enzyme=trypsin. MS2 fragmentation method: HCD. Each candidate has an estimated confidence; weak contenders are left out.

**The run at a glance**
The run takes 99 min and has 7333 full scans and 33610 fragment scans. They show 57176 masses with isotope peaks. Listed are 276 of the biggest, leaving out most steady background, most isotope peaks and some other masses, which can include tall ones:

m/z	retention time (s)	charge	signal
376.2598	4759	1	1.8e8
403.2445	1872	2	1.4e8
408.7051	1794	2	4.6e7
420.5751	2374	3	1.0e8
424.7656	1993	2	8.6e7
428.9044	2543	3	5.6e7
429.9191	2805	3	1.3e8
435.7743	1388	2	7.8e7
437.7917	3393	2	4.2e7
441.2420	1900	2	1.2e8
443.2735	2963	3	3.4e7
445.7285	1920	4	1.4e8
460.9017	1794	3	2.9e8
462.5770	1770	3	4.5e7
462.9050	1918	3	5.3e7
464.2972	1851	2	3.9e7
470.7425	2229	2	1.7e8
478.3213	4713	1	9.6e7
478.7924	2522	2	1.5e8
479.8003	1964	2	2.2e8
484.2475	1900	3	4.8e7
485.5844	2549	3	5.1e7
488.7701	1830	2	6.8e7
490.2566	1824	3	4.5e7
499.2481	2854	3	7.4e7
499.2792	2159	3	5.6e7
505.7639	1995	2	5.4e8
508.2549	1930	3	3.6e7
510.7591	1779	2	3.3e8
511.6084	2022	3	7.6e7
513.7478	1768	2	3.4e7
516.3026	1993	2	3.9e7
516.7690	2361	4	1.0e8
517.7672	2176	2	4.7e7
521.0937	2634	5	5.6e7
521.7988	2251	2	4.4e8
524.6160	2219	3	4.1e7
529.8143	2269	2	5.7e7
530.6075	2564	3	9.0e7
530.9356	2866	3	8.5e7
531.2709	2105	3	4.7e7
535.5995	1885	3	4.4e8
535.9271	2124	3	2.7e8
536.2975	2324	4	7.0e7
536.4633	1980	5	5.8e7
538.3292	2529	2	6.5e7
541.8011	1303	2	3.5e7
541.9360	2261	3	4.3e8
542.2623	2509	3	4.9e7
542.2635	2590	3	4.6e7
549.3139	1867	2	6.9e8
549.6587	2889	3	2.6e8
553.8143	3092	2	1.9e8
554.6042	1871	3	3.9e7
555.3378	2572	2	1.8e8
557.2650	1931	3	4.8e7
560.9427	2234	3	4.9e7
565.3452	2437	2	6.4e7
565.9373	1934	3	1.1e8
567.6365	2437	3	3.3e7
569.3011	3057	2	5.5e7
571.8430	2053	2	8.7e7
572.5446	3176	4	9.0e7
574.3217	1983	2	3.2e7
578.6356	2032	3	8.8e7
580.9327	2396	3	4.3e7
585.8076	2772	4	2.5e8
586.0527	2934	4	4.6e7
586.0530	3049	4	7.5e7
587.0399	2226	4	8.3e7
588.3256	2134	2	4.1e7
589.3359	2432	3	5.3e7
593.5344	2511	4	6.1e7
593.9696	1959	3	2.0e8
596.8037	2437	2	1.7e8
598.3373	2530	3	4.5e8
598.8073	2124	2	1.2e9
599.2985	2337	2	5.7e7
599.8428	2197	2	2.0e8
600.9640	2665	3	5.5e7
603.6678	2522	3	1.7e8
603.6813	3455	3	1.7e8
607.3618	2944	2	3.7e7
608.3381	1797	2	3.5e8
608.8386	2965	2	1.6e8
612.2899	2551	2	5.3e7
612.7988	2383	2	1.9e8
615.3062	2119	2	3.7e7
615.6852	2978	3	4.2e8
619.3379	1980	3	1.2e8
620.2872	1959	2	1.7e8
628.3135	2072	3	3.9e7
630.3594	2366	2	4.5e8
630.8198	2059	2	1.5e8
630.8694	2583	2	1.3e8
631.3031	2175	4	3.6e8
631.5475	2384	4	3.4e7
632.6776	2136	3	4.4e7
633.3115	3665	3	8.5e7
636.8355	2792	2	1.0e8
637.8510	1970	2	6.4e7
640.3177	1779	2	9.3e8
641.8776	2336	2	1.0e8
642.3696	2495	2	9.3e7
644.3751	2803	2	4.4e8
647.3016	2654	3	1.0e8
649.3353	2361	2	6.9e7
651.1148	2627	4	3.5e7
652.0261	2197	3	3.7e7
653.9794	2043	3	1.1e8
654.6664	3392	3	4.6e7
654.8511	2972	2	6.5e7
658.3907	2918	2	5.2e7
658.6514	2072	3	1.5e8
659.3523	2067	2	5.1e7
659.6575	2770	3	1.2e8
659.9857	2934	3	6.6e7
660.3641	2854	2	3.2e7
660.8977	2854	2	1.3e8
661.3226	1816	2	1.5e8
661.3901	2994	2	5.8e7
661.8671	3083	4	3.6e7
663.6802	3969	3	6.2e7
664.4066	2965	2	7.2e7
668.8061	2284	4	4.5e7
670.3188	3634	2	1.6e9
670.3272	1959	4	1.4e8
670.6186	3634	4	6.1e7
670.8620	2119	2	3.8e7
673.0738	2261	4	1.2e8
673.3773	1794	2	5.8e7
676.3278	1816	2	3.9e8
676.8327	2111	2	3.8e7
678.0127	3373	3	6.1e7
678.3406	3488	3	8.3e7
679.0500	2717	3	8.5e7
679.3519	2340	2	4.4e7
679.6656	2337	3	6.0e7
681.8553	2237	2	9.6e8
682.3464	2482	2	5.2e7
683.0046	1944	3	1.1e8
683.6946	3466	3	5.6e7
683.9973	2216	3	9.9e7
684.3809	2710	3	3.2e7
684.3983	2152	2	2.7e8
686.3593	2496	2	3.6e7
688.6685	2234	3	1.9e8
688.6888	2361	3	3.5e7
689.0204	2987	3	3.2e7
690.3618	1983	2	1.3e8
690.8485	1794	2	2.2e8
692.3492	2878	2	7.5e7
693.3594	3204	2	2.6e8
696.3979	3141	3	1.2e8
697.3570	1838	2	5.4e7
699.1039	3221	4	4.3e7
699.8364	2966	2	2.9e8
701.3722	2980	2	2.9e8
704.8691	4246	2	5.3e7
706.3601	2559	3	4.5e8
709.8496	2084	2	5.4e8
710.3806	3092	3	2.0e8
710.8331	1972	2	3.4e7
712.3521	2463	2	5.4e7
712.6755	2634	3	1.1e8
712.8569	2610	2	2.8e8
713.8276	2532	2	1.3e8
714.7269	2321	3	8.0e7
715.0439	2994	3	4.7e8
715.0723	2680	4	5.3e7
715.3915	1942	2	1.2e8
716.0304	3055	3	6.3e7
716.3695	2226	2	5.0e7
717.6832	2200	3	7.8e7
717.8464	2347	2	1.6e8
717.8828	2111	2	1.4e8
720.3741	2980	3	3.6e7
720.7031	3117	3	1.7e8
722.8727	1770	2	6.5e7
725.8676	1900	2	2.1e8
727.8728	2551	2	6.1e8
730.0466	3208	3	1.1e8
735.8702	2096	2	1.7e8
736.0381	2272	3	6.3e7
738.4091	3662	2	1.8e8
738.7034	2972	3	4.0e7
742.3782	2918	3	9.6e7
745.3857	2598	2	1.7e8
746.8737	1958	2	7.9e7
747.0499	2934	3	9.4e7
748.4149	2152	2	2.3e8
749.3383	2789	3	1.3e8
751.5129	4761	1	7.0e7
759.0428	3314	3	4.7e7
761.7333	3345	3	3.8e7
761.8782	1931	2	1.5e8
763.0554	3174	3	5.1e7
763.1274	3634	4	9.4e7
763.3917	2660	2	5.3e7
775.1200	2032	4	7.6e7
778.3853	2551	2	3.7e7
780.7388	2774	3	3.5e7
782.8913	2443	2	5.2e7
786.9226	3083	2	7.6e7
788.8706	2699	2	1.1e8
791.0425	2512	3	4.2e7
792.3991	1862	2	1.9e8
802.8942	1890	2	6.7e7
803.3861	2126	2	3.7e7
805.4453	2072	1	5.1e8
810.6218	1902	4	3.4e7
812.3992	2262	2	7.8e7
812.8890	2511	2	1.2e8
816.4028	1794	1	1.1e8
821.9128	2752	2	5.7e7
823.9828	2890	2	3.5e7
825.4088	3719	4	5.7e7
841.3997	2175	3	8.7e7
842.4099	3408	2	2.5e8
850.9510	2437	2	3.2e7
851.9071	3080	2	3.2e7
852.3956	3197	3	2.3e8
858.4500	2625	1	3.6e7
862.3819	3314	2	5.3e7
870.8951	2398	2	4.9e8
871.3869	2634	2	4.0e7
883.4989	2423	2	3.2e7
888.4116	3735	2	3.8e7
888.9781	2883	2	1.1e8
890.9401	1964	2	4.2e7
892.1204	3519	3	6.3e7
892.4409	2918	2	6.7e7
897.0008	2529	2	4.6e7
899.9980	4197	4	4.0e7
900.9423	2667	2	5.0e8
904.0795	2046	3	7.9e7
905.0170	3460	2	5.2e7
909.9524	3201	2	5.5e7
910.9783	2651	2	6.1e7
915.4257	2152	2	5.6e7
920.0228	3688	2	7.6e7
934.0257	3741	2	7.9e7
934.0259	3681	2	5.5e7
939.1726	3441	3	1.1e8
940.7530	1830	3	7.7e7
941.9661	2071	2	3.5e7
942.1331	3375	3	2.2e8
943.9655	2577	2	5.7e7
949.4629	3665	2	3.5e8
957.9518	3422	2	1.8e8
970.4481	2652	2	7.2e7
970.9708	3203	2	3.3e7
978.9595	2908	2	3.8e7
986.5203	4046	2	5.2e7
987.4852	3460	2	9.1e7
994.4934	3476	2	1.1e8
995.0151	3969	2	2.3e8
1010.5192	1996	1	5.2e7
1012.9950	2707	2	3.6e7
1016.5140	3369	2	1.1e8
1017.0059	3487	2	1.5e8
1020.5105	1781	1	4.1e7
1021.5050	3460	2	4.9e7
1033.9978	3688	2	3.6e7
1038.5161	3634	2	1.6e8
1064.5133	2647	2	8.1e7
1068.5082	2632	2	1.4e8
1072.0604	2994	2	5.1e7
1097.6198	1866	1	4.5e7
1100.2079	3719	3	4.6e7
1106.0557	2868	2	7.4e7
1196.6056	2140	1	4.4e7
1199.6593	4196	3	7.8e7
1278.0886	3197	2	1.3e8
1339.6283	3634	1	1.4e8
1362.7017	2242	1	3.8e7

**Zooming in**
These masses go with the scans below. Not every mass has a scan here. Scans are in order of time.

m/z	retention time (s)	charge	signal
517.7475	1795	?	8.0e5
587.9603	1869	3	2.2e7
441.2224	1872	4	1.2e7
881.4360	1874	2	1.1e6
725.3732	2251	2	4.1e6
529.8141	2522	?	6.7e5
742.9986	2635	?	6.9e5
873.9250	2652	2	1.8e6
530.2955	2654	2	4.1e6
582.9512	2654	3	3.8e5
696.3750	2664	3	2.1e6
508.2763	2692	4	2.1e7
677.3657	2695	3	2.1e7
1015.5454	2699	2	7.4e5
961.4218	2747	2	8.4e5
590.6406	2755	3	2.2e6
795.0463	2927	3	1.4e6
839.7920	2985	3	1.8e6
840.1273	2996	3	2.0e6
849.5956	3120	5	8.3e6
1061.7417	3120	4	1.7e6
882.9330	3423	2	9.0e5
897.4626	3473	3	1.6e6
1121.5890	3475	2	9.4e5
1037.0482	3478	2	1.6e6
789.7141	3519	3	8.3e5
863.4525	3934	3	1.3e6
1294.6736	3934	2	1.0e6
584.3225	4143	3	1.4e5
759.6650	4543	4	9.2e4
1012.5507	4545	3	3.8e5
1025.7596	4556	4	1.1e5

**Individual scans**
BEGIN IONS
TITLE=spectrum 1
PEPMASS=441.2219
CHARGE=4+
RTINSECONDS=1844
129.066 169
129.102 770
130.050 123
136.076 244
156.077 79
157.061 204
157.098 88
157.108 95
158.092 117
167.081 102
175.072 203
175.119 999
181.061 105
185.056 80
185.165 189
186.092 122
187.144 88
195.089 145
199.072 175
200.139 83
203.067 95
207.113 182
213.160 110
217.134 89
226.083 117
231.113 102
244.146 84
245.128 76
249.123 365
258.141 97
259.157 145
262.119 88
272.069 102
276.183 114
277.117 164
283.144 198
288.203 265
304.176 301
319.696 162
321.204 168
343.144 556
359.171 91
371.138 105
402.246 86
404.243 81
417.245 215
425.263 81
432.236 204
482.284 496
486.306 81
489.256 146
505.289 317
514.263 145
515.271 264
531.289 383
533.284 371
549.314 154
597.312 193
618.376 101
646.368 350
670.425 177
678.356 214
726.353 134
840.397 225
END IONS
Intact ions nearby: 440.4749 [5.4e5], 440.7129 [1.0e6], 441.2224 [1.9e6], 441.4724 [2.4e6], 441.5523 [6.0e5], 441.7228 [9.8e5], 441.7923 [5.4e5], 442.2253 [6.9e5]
Possible sequences:
1. RFQTLFENEN(deam)GHIR (prob. 0.99)
Peak identities:
mz,ion
157.11,y1-H2O
158.09,y1-NH3
175.12,y1
258.14,b4-H2O^2
276.18,a2
288.20,y2
304.18,b2
404.24,a3
425.26,y3
432.24,b3
482.28,y4
505.29,a4
515.27,b4-H2O
533.28,b4
597.31,y5
618.38,a5
646.37,b5
726.35,y6
840.40,y7

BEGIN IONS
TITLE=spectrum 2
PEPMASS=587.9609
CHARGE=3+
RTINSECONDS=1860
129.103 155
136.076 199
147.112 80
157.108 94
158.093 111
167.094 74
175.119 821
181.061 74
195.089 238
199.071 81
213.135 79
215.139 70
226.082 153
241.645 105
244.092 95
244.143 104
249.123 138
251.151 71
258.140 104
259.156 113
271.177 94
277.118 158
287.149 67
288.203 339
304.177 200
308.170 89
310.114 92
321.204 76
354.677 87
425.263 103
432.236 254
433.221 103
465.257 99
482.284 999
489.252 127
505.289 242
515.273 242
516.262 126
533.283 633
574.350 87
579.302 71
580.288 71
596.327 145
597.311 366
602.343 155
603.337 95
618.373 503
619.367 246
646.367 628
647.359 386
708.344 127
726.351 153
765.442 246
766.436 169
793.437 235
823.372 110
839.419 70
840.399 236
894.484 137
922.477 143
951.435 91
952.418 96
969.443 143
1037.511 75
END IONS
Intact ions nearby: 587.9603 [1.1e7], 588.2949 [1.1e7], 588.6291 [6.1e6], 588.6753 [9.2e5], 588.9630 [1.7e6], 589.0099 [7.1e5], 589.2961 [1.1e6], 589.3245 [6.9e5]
The same neutral mass as scan 1, at another charge and at about the same time. Shared peaks include scan 1's b5, y1, y2, y3, y4, y5, y6 and y7.
Possible sequences:
1. RFQTLFENEN(deam)GHIR (prob. 0.98)
Peak identities:
mz,ion
157.11,y1-H2O
158.09,y1-NH3
167.09,internal-GH-CO
175.12,y1
195.09,internal-GH
213.14,y3^2
215.14,internal-TL
226.08,internal-EN-H2O
241.65,y4^2
244.09,internal-EN
249.12,internal-FE-CO
251.15,internal-HI
258.14,b4-H2O^2
271.18,y2-NH3
277.12,internal-FE
287.15,b2-NH3
288.20,y2
304.18,b2
308.17,internal-GHI
310.11,internal-N(deam)GH
354.68,y6-H2O^2
425.26,y3
432.24,b3
465.26,y4-NH3
482.28,y4
505.29,a4
515.27,b4-H2O
516.26,b4-NH3
533.28,b4
580.29,y5-NH3
597.31,y5
618.37,a5
646.37,b5
708.34,y6-H2O
726.35,y6
765.44,a6
793.44,b6
823.37,y7-NH3
840.40,y7
894.48,a7
922.48,b7
951.44,y8-H2O
952.42,y8-NH3
969.44,y8

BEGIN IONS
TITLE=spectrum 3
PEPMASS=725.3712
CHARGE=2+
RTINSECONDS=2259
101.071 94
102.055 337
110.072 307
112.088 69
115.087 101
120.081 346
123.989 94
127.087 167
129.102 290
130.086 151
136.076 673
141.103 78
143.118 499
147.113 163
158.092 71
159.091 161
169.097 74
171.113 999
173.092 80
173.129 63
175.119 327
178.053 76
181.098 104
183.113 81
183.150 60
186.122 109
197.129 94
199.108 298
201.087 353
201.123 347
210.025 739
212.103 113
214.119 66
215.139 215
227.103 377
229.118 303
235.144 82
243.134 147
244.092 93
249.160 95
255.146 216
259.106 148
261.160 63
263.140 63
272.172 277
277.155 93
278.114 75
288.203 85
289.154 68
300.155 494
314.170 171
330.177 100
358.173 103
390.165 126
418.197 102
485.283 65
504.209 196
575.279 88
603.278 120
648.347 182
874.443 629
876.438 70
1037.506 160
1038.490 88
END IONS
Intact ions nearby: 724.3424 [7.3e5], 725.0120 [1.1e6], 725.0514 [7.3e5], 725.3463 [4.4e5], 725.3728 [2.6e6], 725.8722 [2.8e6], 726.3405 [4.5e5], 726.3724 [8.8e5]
Possible sequences:
1. VAELYPEYNVPR (prob. 0.99)
Peak identities:
mz,ion
102.06,imm. E
112.09,imm. R-NH3
136.08,imm. Y
143.12,a2
158.09,y1-NH3
171.11,b2
175.12,y1
255.15,y2-NH3
272.17,y2
300.16,b3
314.17,internal-AEL
390.17,internal-YPE
485.28,y4
504.21,internal-PEYN
603.28,internal-PEYNV
648.35,y5
874.44,y7
1037.51,y8

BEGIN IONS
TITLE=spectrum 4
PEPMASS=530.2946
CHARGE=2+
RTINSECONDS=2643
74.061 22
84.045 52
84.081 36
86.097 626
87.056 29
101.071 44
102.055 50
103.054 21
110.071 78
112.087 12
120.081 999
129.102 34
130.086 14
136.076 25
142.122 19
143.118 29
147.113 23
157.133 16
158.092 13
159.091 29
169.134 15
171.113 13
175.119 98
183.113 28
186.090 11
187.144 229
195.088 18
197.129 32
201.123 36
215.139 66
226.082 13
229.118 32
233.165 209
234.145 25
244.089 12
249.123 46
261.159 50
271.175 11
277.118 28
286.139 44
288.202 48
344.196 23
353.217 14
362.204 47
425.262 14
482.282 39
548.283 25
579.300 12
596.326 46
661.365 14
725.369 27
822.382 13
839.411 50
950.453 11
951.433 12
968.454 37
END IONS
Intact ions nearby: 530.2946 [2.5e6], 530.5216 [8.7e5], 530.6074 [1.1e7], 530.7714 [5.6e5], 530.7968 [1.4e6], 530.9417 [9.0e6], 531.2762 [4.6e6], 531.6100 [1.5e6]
Possible sequences:
1. LDGLLWGASK (prob. 0.99)
Peak identities:
mz,ion
84.08,imm. K-NH3
86.10,imm. L/I
129.10,y1-H2O
130.09,y1-NH3
147.11,y1
159.09,imm. W
201.12,a2
229.12,b2
234.15,y2
286.14,b3
344.20,y4-H2O
362.20,y4
548.28,y5
661.37,y6
Looks chimeric with: FLTLFENENGHIR/3 at m/z 530.61, with y1 175.12, b2 261.16, y2 288.20, y3 425.26, y4 482.28, y5 596.33, y6 725.37, y7 839.41, y8 968.45

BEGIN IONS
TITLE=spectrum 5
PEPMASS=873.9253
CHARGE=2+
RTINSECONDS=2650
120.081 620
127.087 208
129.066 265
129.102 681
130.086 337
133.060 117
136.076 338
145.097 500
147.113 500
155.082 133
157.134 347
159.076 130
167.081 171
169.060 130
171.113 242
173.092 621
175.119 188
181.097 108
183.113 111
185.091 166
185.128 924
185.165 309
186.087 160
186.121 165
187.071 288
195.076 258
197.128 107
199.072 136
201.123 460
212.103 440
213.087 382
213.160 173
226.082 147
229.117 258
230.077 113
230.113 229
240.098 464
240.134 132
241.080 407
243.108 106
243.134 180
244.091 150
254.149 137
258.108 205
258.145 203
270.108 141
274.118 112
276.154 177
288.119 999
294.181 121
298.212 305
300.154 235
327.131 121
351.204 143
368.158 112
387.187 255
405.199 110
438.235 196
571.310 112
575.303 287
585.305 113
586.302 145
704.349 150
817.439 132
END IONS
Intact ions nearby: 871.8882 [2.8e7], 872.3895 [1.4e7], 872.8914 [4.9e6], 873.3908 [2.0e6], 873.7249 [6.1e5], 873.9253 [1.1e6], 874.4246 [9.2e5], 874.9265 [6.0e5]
Possible sequences:
1. TADLGQGASELEGLEEK (prob. 0.99)
Peak identities:
mz,ion
129.10,y1-H2O
130.09,y1-NH3
145.10,a2
147.11,y1
155.08,b2-H2O
173.09,b2
243.11,internal-GQG
258.15,y2-H2O
270.11,b3-H2O
276.15,y2
288.12,b3
300.15,internal-ADL
387.19,y3-H2O
405.20,y3
575.30,y5
704.35,y6

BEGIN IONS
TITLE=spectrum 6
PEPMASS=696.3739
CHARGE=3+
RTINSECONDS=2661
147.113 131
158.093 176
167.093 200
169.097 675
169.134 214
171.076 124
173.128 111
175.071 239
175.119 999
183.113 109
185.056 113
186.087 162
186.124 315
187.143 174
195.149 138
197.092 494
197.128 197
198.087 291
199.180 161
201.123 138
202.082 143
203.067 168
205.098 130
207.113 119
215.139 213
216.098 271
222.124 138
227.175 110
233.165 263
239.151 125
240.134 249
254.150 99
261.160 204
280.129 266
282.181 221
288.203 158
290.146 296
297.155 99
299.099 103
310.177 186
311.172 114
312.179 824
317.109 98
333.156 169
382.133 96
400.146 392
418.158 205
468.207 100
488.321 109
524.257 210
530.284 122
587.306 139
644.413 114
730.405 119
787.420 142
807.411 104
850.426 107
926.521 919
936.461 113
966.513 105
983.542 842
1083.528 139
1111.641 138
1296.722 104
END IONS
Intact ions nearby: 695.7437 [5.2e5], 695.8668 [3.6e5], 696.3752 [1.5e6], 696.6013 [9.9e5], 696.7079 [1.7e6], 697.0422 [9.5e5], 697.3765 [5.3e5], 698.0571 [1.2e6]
Possible sequences:
1. DSNTLLFGQK(cam)PVTVFAHR (prob. 0.40)
2. DSNTLLFGQKPVTVFAH(cam)R (prob. 0.10)
The fragments leave the site open.
Peak identities for the leading candidate:
mz,ion
158.09,y1-NH3
175.07,a2
175.12,y1
185.06,b2-H2O
203.07,b2
299.10,b3-H2O
312.18,y2
317.11,b3
333.16,internal-FGQ
400.15,b4-H2O
418.16,b4
530.28,y4
730.41,y6
926.52,y8
1111.64,y9
1296.72,y11

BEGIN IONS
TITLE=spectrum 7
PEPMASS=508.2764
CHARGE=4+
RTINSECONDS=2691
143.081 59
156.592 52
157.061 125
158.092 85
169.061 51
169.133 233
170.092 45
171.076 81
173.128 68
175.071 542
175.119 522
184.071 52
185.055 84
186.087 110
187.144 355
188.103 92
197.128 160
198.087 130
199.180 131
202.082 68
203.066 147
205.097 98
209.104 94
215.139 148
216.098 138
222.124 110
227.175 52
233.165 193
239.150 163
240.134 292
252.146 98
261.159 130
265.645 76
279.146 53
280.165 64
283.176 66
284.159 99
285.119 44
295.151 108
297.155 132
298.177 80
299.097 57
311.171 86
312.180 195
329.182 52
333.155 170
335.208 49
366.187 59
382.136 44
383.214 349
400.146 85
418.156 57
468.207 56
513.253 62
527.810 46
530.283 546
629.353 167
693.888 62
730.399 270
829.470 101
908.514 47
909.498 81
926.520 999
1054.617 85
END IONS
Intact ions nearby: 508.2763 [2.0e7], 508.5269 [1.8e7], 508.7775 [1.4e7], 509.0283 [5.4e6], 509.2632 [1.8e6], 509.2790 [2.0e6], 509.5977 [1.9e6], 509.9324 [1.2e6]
Possible sequences:
1. DSNTLLFGQKPVTVFAHR (prob. 0.99)
Peak identities:
mz,ion
156.59,y2^2
158.09,y1-NH3
169.13,internal-PV-CO
175.07,a2
175.12,y1
184.07,internal-SN-H2O
185.06,b2-H2O
186.09,internal-GQ
187.14,internal-TL-CO
188.10,internal-NT-CO
197.13,internal-PV
198.09,internal-NT-H2O
199.18,internal-LL-CO
202.08,internal-SN
203.07,b2
205.10,internal-FG
209.10,internal-AH
215.14,internal-TL
216.10,internal-NT
227.18,internal-LL
233.17,internal-LF-CO
261.16,internal-LF
265.65,y4^2
280.17,internal-PVT-H2O
295.15,y2-NH3
298.18,internal-PVT
299.10,b3-H2O
311.17,internal-NTL-H2O
312.18,y2
329.18,internal-NTL
333.16,internal-FGQ
366.19,y3-NH3
383.21,y3
400.15,b4-H2O
418.16,b4
513.25,y4-NH3
527.81,y9^2
530.28,y4
629.35,y5
693.89,y12^2
730.40,y6
829.47,y7
908.51,y8-H2O
909.50,y8-NH3
926.52,y8
1054.62,y9

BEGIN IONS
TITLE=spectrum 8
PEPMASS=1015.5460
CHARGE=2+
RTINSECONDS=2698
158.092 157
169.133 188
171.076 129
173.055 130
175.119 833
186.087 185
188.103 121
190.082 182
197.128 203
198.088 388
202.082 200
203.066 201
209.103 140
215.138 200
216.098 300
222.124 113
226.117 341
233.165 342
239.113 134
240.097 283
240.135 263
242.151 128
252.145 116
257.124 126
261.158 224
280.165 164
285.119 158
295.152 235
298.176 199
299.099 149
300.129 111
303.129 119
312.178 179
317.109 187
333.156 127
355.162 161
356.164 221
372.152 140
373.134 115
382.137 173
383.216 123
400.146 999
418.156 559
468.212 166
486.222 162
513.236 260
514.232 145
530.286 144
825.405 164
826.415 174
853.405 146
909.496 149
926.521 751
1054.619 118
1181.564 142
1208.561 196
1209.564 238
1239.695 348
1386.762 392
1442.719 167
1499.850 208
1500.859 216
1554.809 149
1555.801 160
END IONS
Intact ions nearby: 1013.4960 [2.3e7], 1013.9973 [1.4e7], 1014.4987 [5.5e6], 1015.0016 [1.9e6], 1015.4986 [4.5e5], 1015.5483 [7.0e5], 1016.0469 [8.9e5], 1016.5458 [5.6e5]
The same neutral mass as scan 7, at another charge and at about the same time. Recurring here: that scan's b2, b4, y1, y2, y3, y4, y8 and y9.
Possible sequences:
1. DSNTLLFGQKPVTVFAHR (prob. 0.99)
Peak identities:
mz,ion
158.09,y1-NH3
169.13,internal-PV-CO
175.12,y1
186.09,internal-GQ
188.10,internal-NT-CO
197.13,internal-PV
198.09,internal-NT-H2O
202.08,internal-SN
203.07,b2
209.10,internal-AH
215.14,internal-TL
216.10,internal-NT
233.17,internal-LF-CO
261.16,internal-LF
280.17,internal-PVT-H2O
285.12,internal-SNT-H2O
295.15,y2-NH3
298.18,internal-PVT
299.10,b3-H2O
303.13,internal-SNT
312.18,y2
317.11,b3
333.16,internal-FGQ
383.22,y3
400.15,b4-H2O
418.16,b4
513.24,b5-H2O
530.29,y4
909.50,y8-NH3
926.52,y8
1054.62,y9
1239.70,y11
1386.76,y12
1499.85,y13
1500.86,y13+i

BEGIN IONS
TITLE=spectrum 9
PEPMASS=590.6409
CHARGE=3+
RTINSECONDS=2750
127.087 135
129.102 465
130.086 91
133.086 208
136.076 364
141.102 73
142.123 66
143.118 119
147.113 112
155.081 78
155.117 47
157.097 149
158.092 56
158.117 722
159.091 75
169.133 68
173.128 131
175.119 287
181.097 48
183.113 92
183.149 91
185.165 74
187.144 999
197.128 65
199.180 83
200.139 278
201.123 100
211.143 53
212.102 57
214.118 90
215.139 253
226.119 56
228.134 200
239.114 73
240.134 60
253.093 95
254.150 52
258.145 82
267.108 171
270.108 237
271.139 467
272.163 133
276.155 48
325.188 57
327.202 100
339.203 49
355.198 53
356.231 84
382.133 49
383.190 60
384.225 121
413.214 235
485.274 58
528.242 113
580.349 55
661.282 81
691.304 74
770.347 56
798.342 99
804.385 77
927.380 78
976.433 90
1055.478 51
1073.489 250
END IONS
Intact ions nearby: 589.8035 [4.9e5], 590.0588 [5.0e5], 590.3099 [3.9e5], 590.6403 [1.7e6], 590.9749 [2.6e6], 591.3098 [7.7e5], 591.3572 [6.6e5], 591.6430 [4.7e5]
Possible sequences:
1. TLGVNLVPGDLYDHEK (prob. 0.99)
Peak identities:
mz,ion
129.10,y1-H2O
130.09,y1-NH3
136.08,imm. Y
147.11,y1
187.14,a2
197.13,b2-H2O
215.14,b2
254.15,b3-H2O
258.15,y2-H2O
270.11,internal-PGD
271.14,internal-GVN
272.16,b3
276.16,y2
327.20,internal-VNL
382.13,internal-DHE
383.19,internal-PGDL
384.23,internal-LGVN
413.21,y3
485.27,b5
528.24,y4
580.35,b6-H2O
661.28,internal-PGDLYD
691.30,y5
804.39,y6
976.43,y8
1055.48,y9-H2O
1073.49,y9

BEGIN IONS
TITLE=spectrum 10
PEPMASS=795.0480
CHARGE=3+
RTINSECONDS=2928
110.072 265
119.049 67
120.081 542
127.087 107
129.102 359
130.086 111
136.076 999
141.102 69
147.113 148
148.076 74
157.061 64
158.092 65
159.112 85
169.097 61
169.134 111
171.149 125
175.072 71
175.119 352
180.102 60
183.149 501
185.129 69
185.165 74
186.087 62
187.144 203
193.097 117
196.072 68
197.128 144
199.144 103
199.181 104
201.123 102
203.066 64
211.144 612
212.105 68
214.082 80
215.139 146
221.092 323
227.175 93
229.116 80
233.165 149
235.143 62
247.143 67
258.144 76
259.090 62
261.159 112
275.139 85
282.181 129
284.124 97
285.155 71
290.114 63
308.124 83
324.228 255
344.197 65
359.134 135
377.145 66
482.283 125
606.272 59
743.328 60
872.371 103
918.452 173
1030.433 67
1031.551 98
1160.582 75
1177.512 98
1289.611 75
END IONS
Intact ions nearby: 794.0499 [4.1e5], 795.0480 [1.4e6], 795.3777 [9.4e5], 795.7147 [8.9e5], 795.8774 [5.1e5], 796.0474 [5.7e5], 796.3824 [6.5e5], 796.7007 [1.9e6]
Possible sequences:
1. YGSSVPLLLM(ox)NSFNTHDDTQK (prob. 0.90)
Peak identities:
mz,ion
110.07,imm. H
120.08,imm. F
129.10,y1-H2O
130.09,y1-NH3
136.08,imm. Y
147.11,y1
180.10,y3-NH3^2
193.10,a2
221.09,b2
258.14,y2-NH3
290.11,b3-H2O
308.12,b3
324.23,internal-PLL
377.15,b4-H2O
606.27,y5
743.33,y6

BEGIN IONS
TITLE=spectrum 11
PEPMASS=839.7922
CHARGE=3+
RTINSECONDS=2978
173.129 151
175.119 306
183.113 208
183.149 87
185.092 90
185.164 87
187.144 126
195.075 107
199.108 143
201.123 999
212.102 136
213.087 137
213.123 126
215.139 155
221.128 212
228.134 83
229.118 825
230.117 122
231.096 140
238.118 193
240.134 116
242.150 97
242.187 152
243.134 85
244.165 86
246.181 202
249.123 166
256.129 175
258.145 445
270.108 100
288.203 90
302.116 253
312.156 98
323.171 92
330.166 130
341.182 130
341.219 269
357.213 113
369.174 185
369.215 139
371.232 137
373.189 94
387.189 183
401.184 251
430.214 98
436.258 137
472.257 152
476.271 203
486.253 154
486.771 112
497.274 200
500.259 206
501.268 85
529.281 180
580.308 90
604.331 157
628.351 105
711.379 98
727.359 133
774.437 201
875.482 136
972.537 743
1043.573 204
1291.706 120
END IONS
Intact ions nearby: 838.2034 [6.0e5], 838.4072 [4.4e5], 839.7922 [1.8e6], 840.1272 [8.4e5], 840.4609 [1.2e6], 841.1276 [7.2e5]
Possible sequences:
1. VETGVIKPGM(ox)VVTFAPTGLQTEVK (prob. 0.98)
Peak identities:
mz,ion
199.11,internal-PT
201.12,a2
213.09,internal-ET-H2O
221.13,internal-TF-CO
229.12,b2
231.10,internal-ET
238.12,internal-PTG-H2O
240.13,internal-TGV-H2O
242.15,internal-LQ
242.19,internal-IK
246.18,y2
249.12,internal-TF
256.13,internal-PTG
258.15,internal-TGV
302.12,internal-PGM(ox)
312.16,b3-H2O
330.17,b3
357.21,y3-H2O
369.17,b4-H2O
369.22,internal-PTGL
387.19,b4
401.18,internal-PGM(ox)V
430.21,internal-KPGM(ox)
476.27,y4
486.25,b5
486.77,y9^2
497.27,internal-PTGLQ
604.33,y5
774.44,y7
875.48,y8
972.54,y9
1043.57,y10

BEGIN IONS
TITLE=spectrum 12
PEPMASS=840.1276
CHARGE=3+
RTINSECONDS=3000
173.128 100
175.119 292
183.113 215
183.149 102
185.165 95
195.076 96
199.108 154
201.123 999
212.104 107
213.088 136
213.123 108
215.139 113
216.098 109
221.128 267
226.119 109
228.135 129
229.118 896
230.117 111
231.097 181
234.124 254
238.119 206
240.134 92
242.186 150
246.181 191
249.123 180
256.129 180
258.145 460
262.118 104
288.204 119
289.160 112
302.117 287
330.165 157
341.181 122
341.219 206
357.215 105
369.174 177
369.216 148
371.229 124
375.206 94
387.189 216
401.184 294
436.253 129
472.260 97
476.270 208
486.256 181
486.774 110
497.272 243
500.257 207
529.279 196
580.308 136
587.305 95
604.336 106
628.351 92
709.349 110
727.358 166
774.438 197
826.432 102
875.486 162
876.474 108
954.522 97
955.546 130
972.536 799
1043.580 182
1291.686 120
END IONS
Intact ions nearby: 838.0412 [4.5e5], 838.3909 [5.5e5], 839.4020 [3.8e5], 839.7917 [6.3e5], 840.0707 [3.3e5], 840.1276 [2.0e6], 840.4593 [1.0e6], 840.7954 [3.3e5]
Possible sequences:
1. VETGVIKPGM(ox)VVTFAPTGLQTEVK selected as M+1 (prob. 0.70)
2. VETGVIKP(ox)GMVVTFAPTGLQTEVK selected as M+1 (prob. 0.30)
The fragments leave the site open.
Peak identities for the leading candidate:
mz,ion
199.11,internal-PT
201.12,a2
213.09,internal-ET-H2O
221.13,internal-TF-CO
229.12,b2
231.10,internal-ET
238.12,internal-PTG-H2O
240.13,internal-TGV-H2O
242.19,internal-IK
246.18,y2
249.12,internal-TF
256.13,internal-PTG
258.15,internal-TGV
302.12,internal-PGM(ox)
330.17,b3
357.22,y3-H2O
369.17,b4-H2O
369.22,internal-PTGL
371.23,internal-TGVI
387.19,b4
401.18,internal-PGM(ox)V
476.27,y4
486.26,b5
486.77,y9^2
497.27,internal-PTGLQ
500.26,internal-PGM(ox)VV
587.31,y5-NH3
604.34,y5
774.44,y7
875.49,y8
954.52,y9-H2O
972.54,y9
1043.58,y10
1291.69,y12

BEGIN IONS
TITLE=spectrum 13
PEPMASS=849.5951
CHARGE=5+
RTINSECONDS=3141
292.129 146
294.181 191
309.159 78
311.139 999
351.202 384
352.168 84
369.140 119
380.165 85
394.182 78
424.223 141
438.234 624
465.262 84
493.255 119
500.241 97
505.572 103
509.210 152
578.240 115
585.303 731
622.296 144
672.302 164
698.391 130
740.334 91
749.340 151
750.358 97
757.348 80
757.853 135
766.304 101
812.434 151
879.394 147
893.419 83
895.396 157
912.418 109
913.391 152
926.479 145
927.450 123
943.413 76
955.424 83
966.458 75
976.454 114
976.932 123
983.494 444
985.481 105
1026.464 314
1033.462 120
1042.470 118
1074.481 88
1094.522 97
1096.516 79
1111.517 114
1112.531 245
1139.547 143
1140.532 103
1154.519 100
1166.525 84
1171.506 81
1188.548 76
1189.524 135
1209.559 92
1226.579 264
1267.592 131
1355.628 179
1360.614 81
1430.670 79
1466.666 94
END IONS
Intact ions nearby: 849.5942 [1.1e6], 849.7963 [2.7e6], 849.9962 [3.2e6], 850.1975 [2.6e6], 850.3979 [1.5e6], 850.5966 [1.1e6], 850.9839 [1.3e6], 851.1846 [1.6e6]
Possible sequences:
1. FYLAGNHEQEFLQYQHQQGGKQEQENEGNNIFSGFK (prob. 0.90)
Peak identities:
mz,ion
292.13,internal-QY
294.18,y2
311.14,b2
351.20,y3
380.17,internal-AGNH
394.18,internal-QHQ
424.22,b3
438.23,y4
509.21,internal-NHEQ
585.30,y5
698.39,y6
812.43,y7
926.48,y8
983.49,y9
1042.47,b9-H2O
1094.52,y10-H2O
1111.52,y20-NH3^2
1112.53,y10
1171.51,b10-H2O
1188.55,b20^2
1189.52,b10
1209.56,y11-NH3
1226.58,y11
1355.63,y12
1466.67,y13-NH3

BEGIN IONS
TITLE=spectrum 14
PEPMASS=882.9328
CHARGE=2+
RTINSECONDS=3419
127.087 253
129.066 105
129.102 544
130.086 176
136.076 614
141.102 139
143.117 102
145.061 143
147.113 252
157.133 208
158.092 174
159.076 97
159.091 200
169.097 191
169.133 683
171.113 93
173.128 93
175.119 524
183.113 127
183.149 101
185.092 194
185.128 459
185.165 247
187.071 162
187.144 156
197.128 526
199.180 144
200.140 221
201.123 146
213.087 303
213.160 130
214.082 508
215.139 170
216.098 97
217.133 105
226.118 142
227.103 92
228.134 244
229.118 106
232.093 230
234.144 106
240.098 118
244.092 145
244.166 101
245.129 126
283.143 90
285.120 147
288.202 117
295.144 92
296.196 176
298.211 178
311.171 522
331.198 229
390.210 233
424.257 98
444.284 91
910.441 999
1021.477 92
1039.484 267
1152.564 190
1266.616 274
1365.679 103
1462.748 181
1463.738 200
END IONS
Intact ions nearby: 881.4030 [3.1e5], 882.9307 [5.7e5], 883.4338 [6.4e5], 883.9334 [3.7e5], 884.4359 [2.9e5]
Possible sequences:
1. SGSAPVNLEPFFESAGR (prob. 0.99)
Peak identities:
mz,ion
145.06,b2
158.09,y1-NH3
175.12,y1
214.08,b3-H2O
216.10,internal-GSA
232.09,b3
285.12,b4-H2O
311.17,internal-PVN
390.21,y4
424.26,internal-PVNL
910.44,y8
1021.48,y9-H2O
1039.48,y9
1152.56,y10
1266.62,y11
1365.68,y12

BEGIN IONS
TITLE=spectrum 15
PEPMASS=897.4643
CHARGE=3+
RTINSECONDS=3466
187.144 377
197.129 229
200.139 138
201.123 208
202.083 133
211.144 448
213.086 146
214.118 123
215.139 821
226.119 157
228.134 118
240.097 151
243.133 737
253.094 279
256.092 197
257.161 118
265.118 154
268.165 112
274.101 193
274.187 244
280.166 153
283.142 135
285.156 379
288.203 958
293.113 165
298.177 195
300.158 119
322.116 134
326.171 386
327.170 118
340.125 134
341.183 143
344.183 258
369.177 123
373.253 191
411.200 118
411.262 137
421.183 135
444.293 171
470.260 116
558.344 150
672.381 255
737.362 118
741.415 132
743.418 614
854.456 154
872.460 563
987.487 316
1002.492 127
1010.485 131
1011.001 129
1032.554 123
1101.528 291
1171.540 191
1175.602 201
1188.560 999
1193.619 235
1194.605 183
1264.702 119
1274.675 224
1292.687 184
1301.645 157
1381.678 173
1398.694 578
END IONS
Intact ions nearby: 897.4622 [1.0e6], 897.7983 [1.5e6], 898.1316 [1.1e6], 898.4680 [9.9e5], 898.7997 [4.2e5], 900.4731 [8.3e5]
Possible sequences:
1. LETIGNLIHDSVPISNDEANNAVVR (prob. 0.99)
Peak identities:
mz,ion
197.13,internal-VP
200.14,internal-NL-CO
201.12,internal-IS
202.08,internal-SN
211.14,internal-PI
215.14,a2
228.13,internal-NL
243.13,b2
253.09,internal-HD
257.16,y2-NH3
274.19,y2
280.17,internal-PIS-H2O
285.16,internal-IGN
298.18,internal-PIS
322.12,internal-HDS-H2O
326.17,b3-H2O
340.13,internal-HDS
344.18,b3
373.25,y3
444.29,y4
672.38,y6
741.42,b7
743.42,y7
854.46,y8-H2O
872.46,y8
987.49,y9
1101.53,y10
1171.54,y11-NH3
1175.60,b11-H2O
1188.56,y11
1193.62,b11
1274.68,b12-H2O
1292.69,b12
1301.65,y12
1381.68,y13-NH3
1398.69,y13

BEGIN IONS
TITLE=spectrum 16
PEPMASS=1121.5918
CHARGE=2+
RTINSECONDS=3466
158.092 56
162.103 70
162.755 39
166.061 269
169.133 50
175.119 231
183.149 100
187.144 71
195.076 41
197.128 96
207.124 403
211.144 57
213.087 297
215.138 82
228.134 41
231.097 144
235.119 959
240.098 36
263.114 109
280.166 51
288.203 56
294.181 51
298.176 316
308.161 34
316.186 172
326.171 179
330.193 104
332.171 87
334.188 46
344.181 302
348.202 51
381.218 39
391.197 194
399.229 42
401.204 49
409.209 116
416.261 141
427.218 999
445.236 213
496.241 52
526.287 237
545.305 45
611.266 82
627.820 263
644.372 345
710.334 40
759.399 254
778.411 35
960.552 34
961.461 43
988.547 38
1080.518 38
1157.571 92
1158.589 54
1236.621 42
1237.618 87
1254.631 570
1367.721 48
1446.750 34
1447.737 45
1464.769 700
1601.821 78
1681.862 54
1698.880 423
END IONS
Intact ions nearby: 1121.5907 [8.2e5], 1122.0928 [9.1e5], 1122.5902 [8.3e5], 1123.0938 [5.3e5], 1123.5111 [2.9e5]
Possible sequences:
1. (ac)-STLTVPHPLPPVSDDVEQLR (prob. 0.99)
Peak identities:
mz,ion
158.09,y1-NH3
169.13,internal-VP-CO
175.12,y1
183.15,internal-PL-CO
187.14,internal-TL-CO
197.13,internal-VP
207.12,internal-PH-CO
211.14,internal-PL
213.09,b2-H2O
215.14,internal-TL
231.10,b2
235.12,internal-PH
280.17,internal-TVP-H2O
288.20,y2
294.18,internal-PPV
298.18,internal-TVP
316.19,a3
326.17,b3-H2O
332.17,internal-PHP
334.19,internal-VPH
344.18,b3
348.20,internal-HPL
416.26,y3
427.22,b4-H2O
496.24,internal-PPVSD
526.29,b5-H2O
545.31,y4
611.27,internal-PPVSDD
627.82,y11^2
644.37,y5
759.40,y6
778.41,b7
960.55,a9
961.46,y8
988.55,b9
1157.57,y10
1236.62,y11-H2O
1254.63,y11
1367.72,y12
1446.75,y13-H2O
1447.74,y13-NH3
1464.77,y13
1601.82,y14
1681.86,y15-NH3
1698.88,y15

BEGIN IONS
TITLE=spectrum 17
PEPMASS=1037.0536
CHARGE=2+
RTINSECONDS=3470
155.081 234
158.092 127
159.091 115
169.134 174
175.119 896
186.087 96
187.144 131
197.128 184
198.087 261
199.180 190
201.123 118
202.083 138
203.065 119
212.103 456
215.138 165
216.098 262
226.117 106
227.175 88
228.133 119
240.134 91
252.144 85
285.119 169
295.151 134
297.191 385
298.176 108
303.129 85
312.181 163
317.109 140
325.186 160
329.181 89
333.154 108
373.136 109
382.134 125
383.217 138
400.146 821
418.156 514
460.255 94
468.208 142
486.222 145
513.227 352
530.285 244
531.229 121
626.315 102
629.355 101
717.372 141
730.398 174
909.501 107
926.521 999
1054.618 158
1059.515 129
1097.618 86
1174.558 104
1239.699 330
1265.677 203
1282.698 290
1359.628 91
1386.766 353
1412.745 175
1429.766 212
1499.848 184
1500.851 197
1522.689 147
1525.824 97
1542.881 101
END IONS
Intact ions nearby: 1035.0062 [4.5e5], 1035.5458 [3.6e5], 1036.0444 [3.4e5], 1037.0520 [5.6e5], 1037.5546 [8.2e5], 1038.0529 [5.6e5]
Against scan 8, this peptide measures about 43.02 Da heavier. Shared peaks include that scan's b2, b3, b4, y1, y2, y3, y4 and y8. Moved by the same mass: scan 8's y9 to 1097.62, y11 to 1282.70, y12 to 1429.77, y13 to 1542.88.
Possible sequences:
1. DSNTLLFGQK(carb)PVTVFAHR (prob. 0.80)
Peak identities:
mz,ion
158.09,y1-NH3
169.13,internal-PV-CO
175.12,y1
186.09,internal-GQ
187.14,internal-TL-CO
197.13,internal-PV
198.09,internal-NT-H2O
199.18,internal-LL-CO
201.12,internal-VT
202.08,internal-SN
203.07,b2
215.14,internal-TL
216.10,internal-NT
227.18,internal-LL
285.12,internal-SNT-H2O
295.15,y2-NH3
298.18,internal-PVT
303.13,internal-SNT
312.18,y2
317.11,b3
329.18,internal-NTL
333.15,internal-FGQ
383.22,y3
400.15,b4-H2O
418.16,b4
513.23,b5-H2O
530.29,y4
626.32,b6-H2O
629.36,y5
730.40,y6
909.50,y8-NH3
926.52,y8
1097.62,y9
1265.68,y11-NH3
1282.70,y11
1412.75,y12-NH3
1429.77,y12
1525.82,b14-H2O
1542.88,y13

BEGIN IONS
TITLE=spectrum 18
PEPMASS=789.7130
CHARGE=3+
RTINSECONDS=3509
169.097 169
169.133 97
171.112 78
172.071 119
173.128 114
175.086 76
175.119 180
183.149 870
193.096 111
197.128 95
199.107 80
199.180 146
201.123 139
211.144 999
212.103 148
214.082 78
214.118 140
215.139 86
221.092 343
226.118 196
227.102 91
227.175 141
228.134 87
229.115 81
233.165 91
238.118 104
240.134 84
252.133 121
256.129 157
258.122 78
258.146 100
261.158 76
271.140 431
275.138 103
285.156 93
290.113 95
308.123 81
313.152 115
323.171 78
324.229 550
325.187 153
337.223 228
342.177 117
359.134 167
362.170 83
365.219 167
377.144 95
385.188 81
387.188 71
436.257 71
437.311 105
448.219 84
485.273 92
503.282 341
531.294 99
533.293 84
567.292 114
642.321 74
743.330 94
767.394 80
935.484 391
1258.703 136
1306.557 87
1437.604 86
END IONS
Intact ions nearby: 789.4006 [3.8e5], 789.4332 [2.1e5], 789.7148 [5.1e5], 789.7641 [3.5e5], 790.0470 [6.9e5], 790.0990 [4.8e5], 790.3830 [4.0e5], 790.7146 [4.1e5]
Relative to scan 10, the neutral mass is about 16.01 Da lighter. Shared peaks include that scan's b2, b3 and y6.
Possible sequences:
1. YGSSVPLLLMNSFNTHDDTQK (prob. 0.90)
Peak identities:
mz,ion
193.10,a2
221.09,b2
258.15,y2-NH3
290.11,b3-H2O
308.12,b3
377.14,b4-H2O
743.33,y6
1306.56,y11
1437.60,y12

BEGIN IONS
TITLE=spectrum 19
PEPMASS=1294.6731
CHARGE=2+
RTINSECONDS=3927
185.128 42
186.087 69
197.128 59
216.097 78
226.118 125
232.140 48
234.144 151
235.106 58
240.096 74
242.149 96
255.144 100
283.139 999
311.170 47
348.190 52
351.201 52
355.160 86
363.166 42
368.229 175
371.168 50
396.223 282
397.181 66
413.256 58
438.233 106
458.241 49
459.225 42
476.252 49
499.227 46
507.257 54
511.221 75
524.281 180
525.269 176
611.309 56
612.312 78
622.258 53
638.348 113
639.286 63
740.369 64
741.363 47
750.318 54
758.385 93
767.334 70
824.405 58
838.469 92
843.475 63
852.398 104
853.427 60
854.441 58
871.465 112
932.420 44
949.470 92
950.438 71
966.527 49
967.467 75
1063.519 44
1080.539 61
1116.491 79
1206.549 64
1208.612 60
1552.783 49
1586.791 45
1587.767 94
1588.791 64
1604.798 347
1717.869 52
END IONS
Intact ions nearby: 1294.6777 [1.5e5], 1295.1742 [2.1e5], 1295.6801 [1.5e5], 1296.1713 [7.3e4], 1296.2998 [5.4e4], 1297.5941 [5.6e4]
Possible sequences:
1. PGQIQSFLLPGNQNQQSILSGFSK (prob. 0.99)
Peak identities:
mz,ion
186.09,internal-GQ
216.10,internal-QS
234.14,y2
235.11,internal-SF
242.15,internal-QI
255.14,a3
283.14,b3
348.19,internal-SFL
363.17,internal-QSF
368.23,a4
371.17,internal-QNQ
396.22,b4
397.18,internal-PGNQ
438.23,y4
476.25,internal-IQSF
499.23,internal-QNQQ
507.26,b5-NH3
511.22,internal-PGNQN
524.28,b5
525.27,y5
611.31,b6
638.35,y6
639.29,internal-PGNQNQ
740.37,b7-H2O
758.39,b7
838.47,y8
843.48,a8
854.44,b8-NH3
871.47,b8
966.53,y9
1208.61,y11
1586.79,y15-H2O
1587.77,y15-NH3
1604.80,y15
1717.87,y16

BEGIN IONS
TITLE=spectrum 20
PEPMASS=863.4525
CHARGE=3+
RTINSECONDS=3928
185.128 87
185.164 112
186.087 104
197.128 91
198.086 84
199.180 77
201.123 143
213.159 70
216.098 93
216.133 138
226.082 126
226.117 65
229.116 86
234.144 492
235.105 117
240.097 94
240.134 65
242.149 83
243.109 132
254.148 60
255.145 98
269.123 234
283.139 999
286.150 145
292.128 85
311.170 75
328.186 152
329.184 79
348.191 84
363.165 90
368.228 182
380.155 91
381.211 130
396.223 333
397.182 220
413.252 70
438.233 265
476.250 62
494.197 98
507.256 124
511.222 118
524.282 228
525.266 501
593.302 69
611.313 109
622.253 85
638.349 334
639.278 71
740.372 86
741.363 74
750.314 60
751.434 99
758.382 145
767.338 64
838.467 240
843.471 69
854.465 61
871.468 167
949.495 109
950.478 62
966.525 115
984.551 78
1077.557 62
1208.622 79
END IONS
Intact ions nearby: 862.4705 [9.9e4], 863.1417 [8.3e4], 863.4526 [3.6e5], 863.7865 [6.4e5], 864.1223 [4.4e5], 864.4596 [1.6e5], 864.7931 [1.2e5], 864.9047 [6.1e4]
The same neutral mass as scan 19, in a different charge state and at about the same time. Recurring here: that scan's b8, y2, y4, y5, y6, y8, y9 and y11.
Possible sequences:
1. PGQIQSFLLPGNQNQQSILSGFSK (prob. 0.99)
Peak identities:
mz,ion
186.09,internal-GQ
198.09,internal-QS-H2O
201.12,internal-SI
216.10,internal-QS
216.13,y2-H2O
234.14,y2
235.11,internal-SF
242.15,internal-QI
243.11,internal-NQ
255.15,a3
269.12,internal-PGN
283.14,b3
292.13,internal-SGF
348.19,internal-SFL
363.17,internal-QSF
368.23,a4
381.21,y3
396.22,b4
397.18,internal-PGNQ
438.23,y4
476.25,internal-IQSF
507.26,b5-NH3
511.22,internal-PGNQN
524.28,b5
525.27,y5
593.30,b6-H2O
611.31,b6
638.35,y6
740.37,b7-H2O
751.43,y7
758.38,b7
838.47,y8
843.47,a8
871.47,b8
949.50,y9-NH3
966.53,y9
984.55,b9
1077.56,y10-NH3
1208.62,y11

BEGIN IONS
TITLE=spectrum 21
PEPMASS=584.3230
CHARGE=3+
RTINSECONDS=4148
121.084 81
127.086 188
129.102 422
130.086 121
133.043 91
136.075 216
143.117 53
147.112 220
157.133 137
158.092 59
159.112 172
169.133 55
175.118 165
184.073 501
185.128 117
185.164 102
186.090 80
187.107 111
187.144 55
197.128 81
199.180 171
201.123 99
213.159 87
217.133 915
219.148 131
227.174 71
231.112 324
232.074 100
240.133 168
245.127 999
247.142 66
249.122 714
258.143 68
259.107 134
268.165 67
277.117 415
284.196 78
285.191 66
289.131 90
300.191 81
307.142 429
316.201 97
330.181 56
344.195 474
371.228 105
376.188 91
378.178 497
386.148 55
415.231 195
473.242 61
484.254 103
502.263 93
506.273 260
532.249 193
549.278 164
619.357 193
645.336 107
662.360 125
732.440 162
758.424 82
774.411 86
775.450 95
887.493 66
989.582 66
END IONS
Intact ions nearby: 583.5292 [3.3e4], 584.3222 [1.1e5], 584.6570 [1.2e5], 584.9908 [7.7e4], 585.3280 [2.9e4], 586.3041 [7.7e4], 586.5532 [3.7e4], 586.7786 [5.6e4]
Possible sequences:
1. EFVPFVASVLIK(carb)AC(cam)K (prob. 0.90)
Peak identities:
mz,ion
129.10,y1-H2O
130.09,y1-NH3
133.04,imm. C(cam)
147.11,y1
240.13,internal-VAS-H2O
249.12,a2
258.14,internal-VAS
259.11,b2-H2O
277.12,b2
289.13,y2-H2O
300.19,internal-SVL
307.14,y2
344.20,internal-FVP
371.23,internal-ASVL
376.19,b3
378.18,y3
415.23,internal-PFVA
473.24,b4
502.26,internal-PFVAS
532.25,y4-NH3
549.28,y4
645.34,y5-NH3
662.36,y5
758.42,y6-NH3
775.45,y6

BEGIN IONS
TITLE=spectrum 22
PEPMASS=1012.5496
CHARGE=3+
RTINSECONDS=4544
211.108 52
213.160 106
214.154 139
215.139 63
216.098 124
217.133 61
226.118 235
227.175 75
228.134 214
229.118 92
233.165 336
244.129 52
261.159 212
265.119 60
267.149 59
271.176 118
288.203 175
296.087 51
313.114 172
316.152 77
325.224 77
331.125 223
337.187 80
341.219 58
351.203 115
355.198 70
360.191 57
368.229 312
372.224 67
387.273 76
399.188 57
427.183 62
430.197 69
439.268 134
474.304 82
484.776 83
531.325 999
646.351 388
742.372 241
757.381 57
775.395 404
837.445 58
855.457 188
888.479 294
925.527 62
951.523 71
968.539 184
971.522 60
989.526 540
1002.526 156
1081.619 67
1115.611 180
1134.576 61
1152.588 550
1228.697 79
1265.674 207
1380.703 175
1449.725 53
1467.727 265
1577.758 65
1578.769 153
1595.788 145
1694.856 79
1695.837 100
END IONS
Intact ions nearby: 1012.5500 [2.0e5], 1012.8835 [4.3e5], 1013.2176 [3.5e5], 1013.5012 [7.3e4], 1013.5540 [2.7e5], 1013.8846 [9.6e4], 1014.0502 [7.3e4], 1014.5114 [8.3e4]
Possible sequences:
1. FLPVK(carb)ATSDLLLVQSDLYTLEDGSVIR (prob. 0.90)
Peak identities:
mz,ion
213.16,internal-LV
215.14,internal-TL
216.10,internal-QS
226.12,internal-GSV-H2O
227.18,internal-LL
228.13,internal-VQ
229.12,internal-DL
233.17,a2
244.13,internal-GSV
261.16,b2
265.12,internal-YT
271.18,y2-NH3
288.20,y2
313.11,internal-QSD-H2O
316.15,internal-SDL
331.13,internal-QSD
341.22,internal-LVQ
368.23,internal-PVK(carb)
387.27,y3
430.20,internal-VQSD
439.27,b4-H2O
474.30,y4
531.33,y5
646.35,y6
757.38,y7-H2O
775.40,y7
888.48,y8
971.52,y9-H2O
989.53,y9
1002.53,b9
1115.61,b10
1134.58,y10-H2O
1152.59,y10
1228.70,b11
1265.67,y11
1380.70,y12
1449.73,y13-H2O
1467.73,y13
1578.77,y14-NH3
1595.79,y14
1694.86,y15

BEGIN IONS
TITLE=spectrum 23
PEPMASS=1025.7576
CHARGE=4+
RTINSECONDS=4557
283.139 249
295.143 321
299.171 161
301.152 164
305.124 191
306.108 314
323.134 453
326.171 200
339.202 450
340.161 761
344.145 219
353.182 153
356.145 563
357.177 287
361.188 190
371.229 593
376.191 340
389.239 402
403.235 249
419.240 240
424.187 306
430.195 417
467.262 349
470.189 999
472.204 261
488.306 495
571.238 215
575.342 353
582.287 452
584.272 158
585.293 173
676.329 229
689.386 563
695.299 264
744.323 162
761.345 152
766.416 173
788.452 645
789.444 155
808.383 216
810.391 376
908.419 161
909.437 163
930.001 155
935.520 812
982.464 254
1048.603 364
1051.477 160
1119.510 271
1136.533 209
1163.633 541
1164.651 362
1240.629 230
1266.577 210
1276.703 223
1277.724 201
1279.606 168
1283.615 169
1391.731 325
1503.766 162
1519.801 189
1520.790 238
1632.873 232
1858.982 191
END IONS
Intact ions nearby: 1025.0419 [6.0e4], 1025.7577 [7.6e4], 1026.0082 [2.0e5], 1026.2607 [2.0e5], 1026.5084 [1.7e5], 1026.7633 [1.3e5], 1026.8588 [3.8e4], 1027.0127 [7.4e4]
Possible sequences:
1. GPIYSNEFGK(carb)FFEITPEENPQLQDLDIFVNSVEIK (prob. 0.40)
Peak identities:
mz,ion
283.14,internal-VNS-H2O
301.15,internal-VNS
339.20,internal-PQL
340.16,internal-NPQ
344.15,internal-DLD
356.15,internal-PEE
357.18,internal-LQD
361.19,internal-FVN
371.23,y3-H2O
389.24,y3
424.19,internal-FFE
430.20,internal-NSVE
467.26,internal-PQLQ
470.19,internal-PEEN
472.20,internal-QDLD
488.31,y4
575.34,y5
582.29,internal-PQLQD
689.39,y6
695.30,internal-PEENPQ
744.32,b7-NH3
761.35,b7
788.45,y7
908.42,b8
935.52,y8
1048.60,y9
1119.51,b10-NH3
1136.53,b10
1163.63,y10
1266.58,b11-NH3
1276.70,y11
1283.62,b11
1391.73,y12
1519.80,y13
1632.87,y14

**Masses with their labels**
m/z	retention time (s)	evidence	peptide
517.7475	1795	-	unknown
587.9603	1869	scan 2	RFQTLFENEN(deam)GHIR
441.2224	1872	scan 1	RFQTLFENEN(deam)GHIR
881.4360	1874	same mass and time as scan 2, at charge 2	RFQTLFENEN(deam)GHIR
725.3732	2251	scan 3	VAELYPEYNVPR
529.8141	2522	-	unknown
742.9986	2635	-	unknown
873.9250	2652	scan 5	TADLGQGASELEGLEEK
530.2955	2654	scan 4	LDGLLWGASK
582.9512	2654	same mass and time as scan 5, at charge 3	TADLGQGASELEGLEEK
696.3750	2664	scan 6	DSNTLLFGQK(cam)PVTVFAHR (only a guess)
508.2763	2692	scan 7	DSNTLLFGQKPVTVFAHR
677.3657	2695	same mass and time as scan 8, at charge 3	DSNTLLFGQKPVTVFAHR
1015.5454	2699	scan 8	DSNTLLFGQKPVTVFAHR
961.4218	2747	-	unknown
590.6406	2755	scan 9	TLGVNLVPGDLYDHEK
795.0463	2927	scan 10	YGSSVPLLLM(ox)NSFNTHDDTQK
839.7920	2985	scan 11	VETGVIKPGM(ox)VVTFAPTGLQTEVK
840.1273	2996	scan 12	VETGVIKPGM(ox)VVTFAPTGLQTEVK selected as M+1 (site uncertain)
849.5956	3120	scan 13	FYLAGNHEQEFLQYQHQQGGKQEQENEGNNIFSGFK
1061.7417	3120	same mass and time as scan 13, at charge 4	FYLAGNHEQEFLQYQHQQGGKQEQENEGNNIFSGFK
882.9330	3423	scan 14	SGSAPVNLEPFFESAGR
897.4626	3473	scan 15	LETIGNLIHDSVPISNDEANNAVVR
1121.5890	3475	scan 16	(ac)-STLTVPHPLPPVSDDVEQLR
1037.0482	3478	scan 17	DSNTLLFGQK(carb)PVTVFAHR (uncertain)
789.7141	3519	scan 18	YGSSVPLLLMNSFNTHDDTQK
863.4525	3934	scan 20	PGQIQSFLLPGNQNQQSILSGFSK
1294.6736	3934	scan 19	PGQIQSFLLPGNQNQQSILSGFSK
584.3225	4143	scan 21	EFVPFVASVLIK(carb)AC(cam)K
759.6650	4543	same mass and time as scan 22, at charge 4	FLPVK(carb)ATSDLLLVQSDLYTLEDGSVIR
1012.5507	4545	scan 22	FLPVK(carb)ATSDLLLVQSDLYTLEDGSVIR
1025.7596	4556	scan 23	GPIYSNEFGK(carb)FFEITPEENPQLQDLDIFVNSVEIK (only a guess)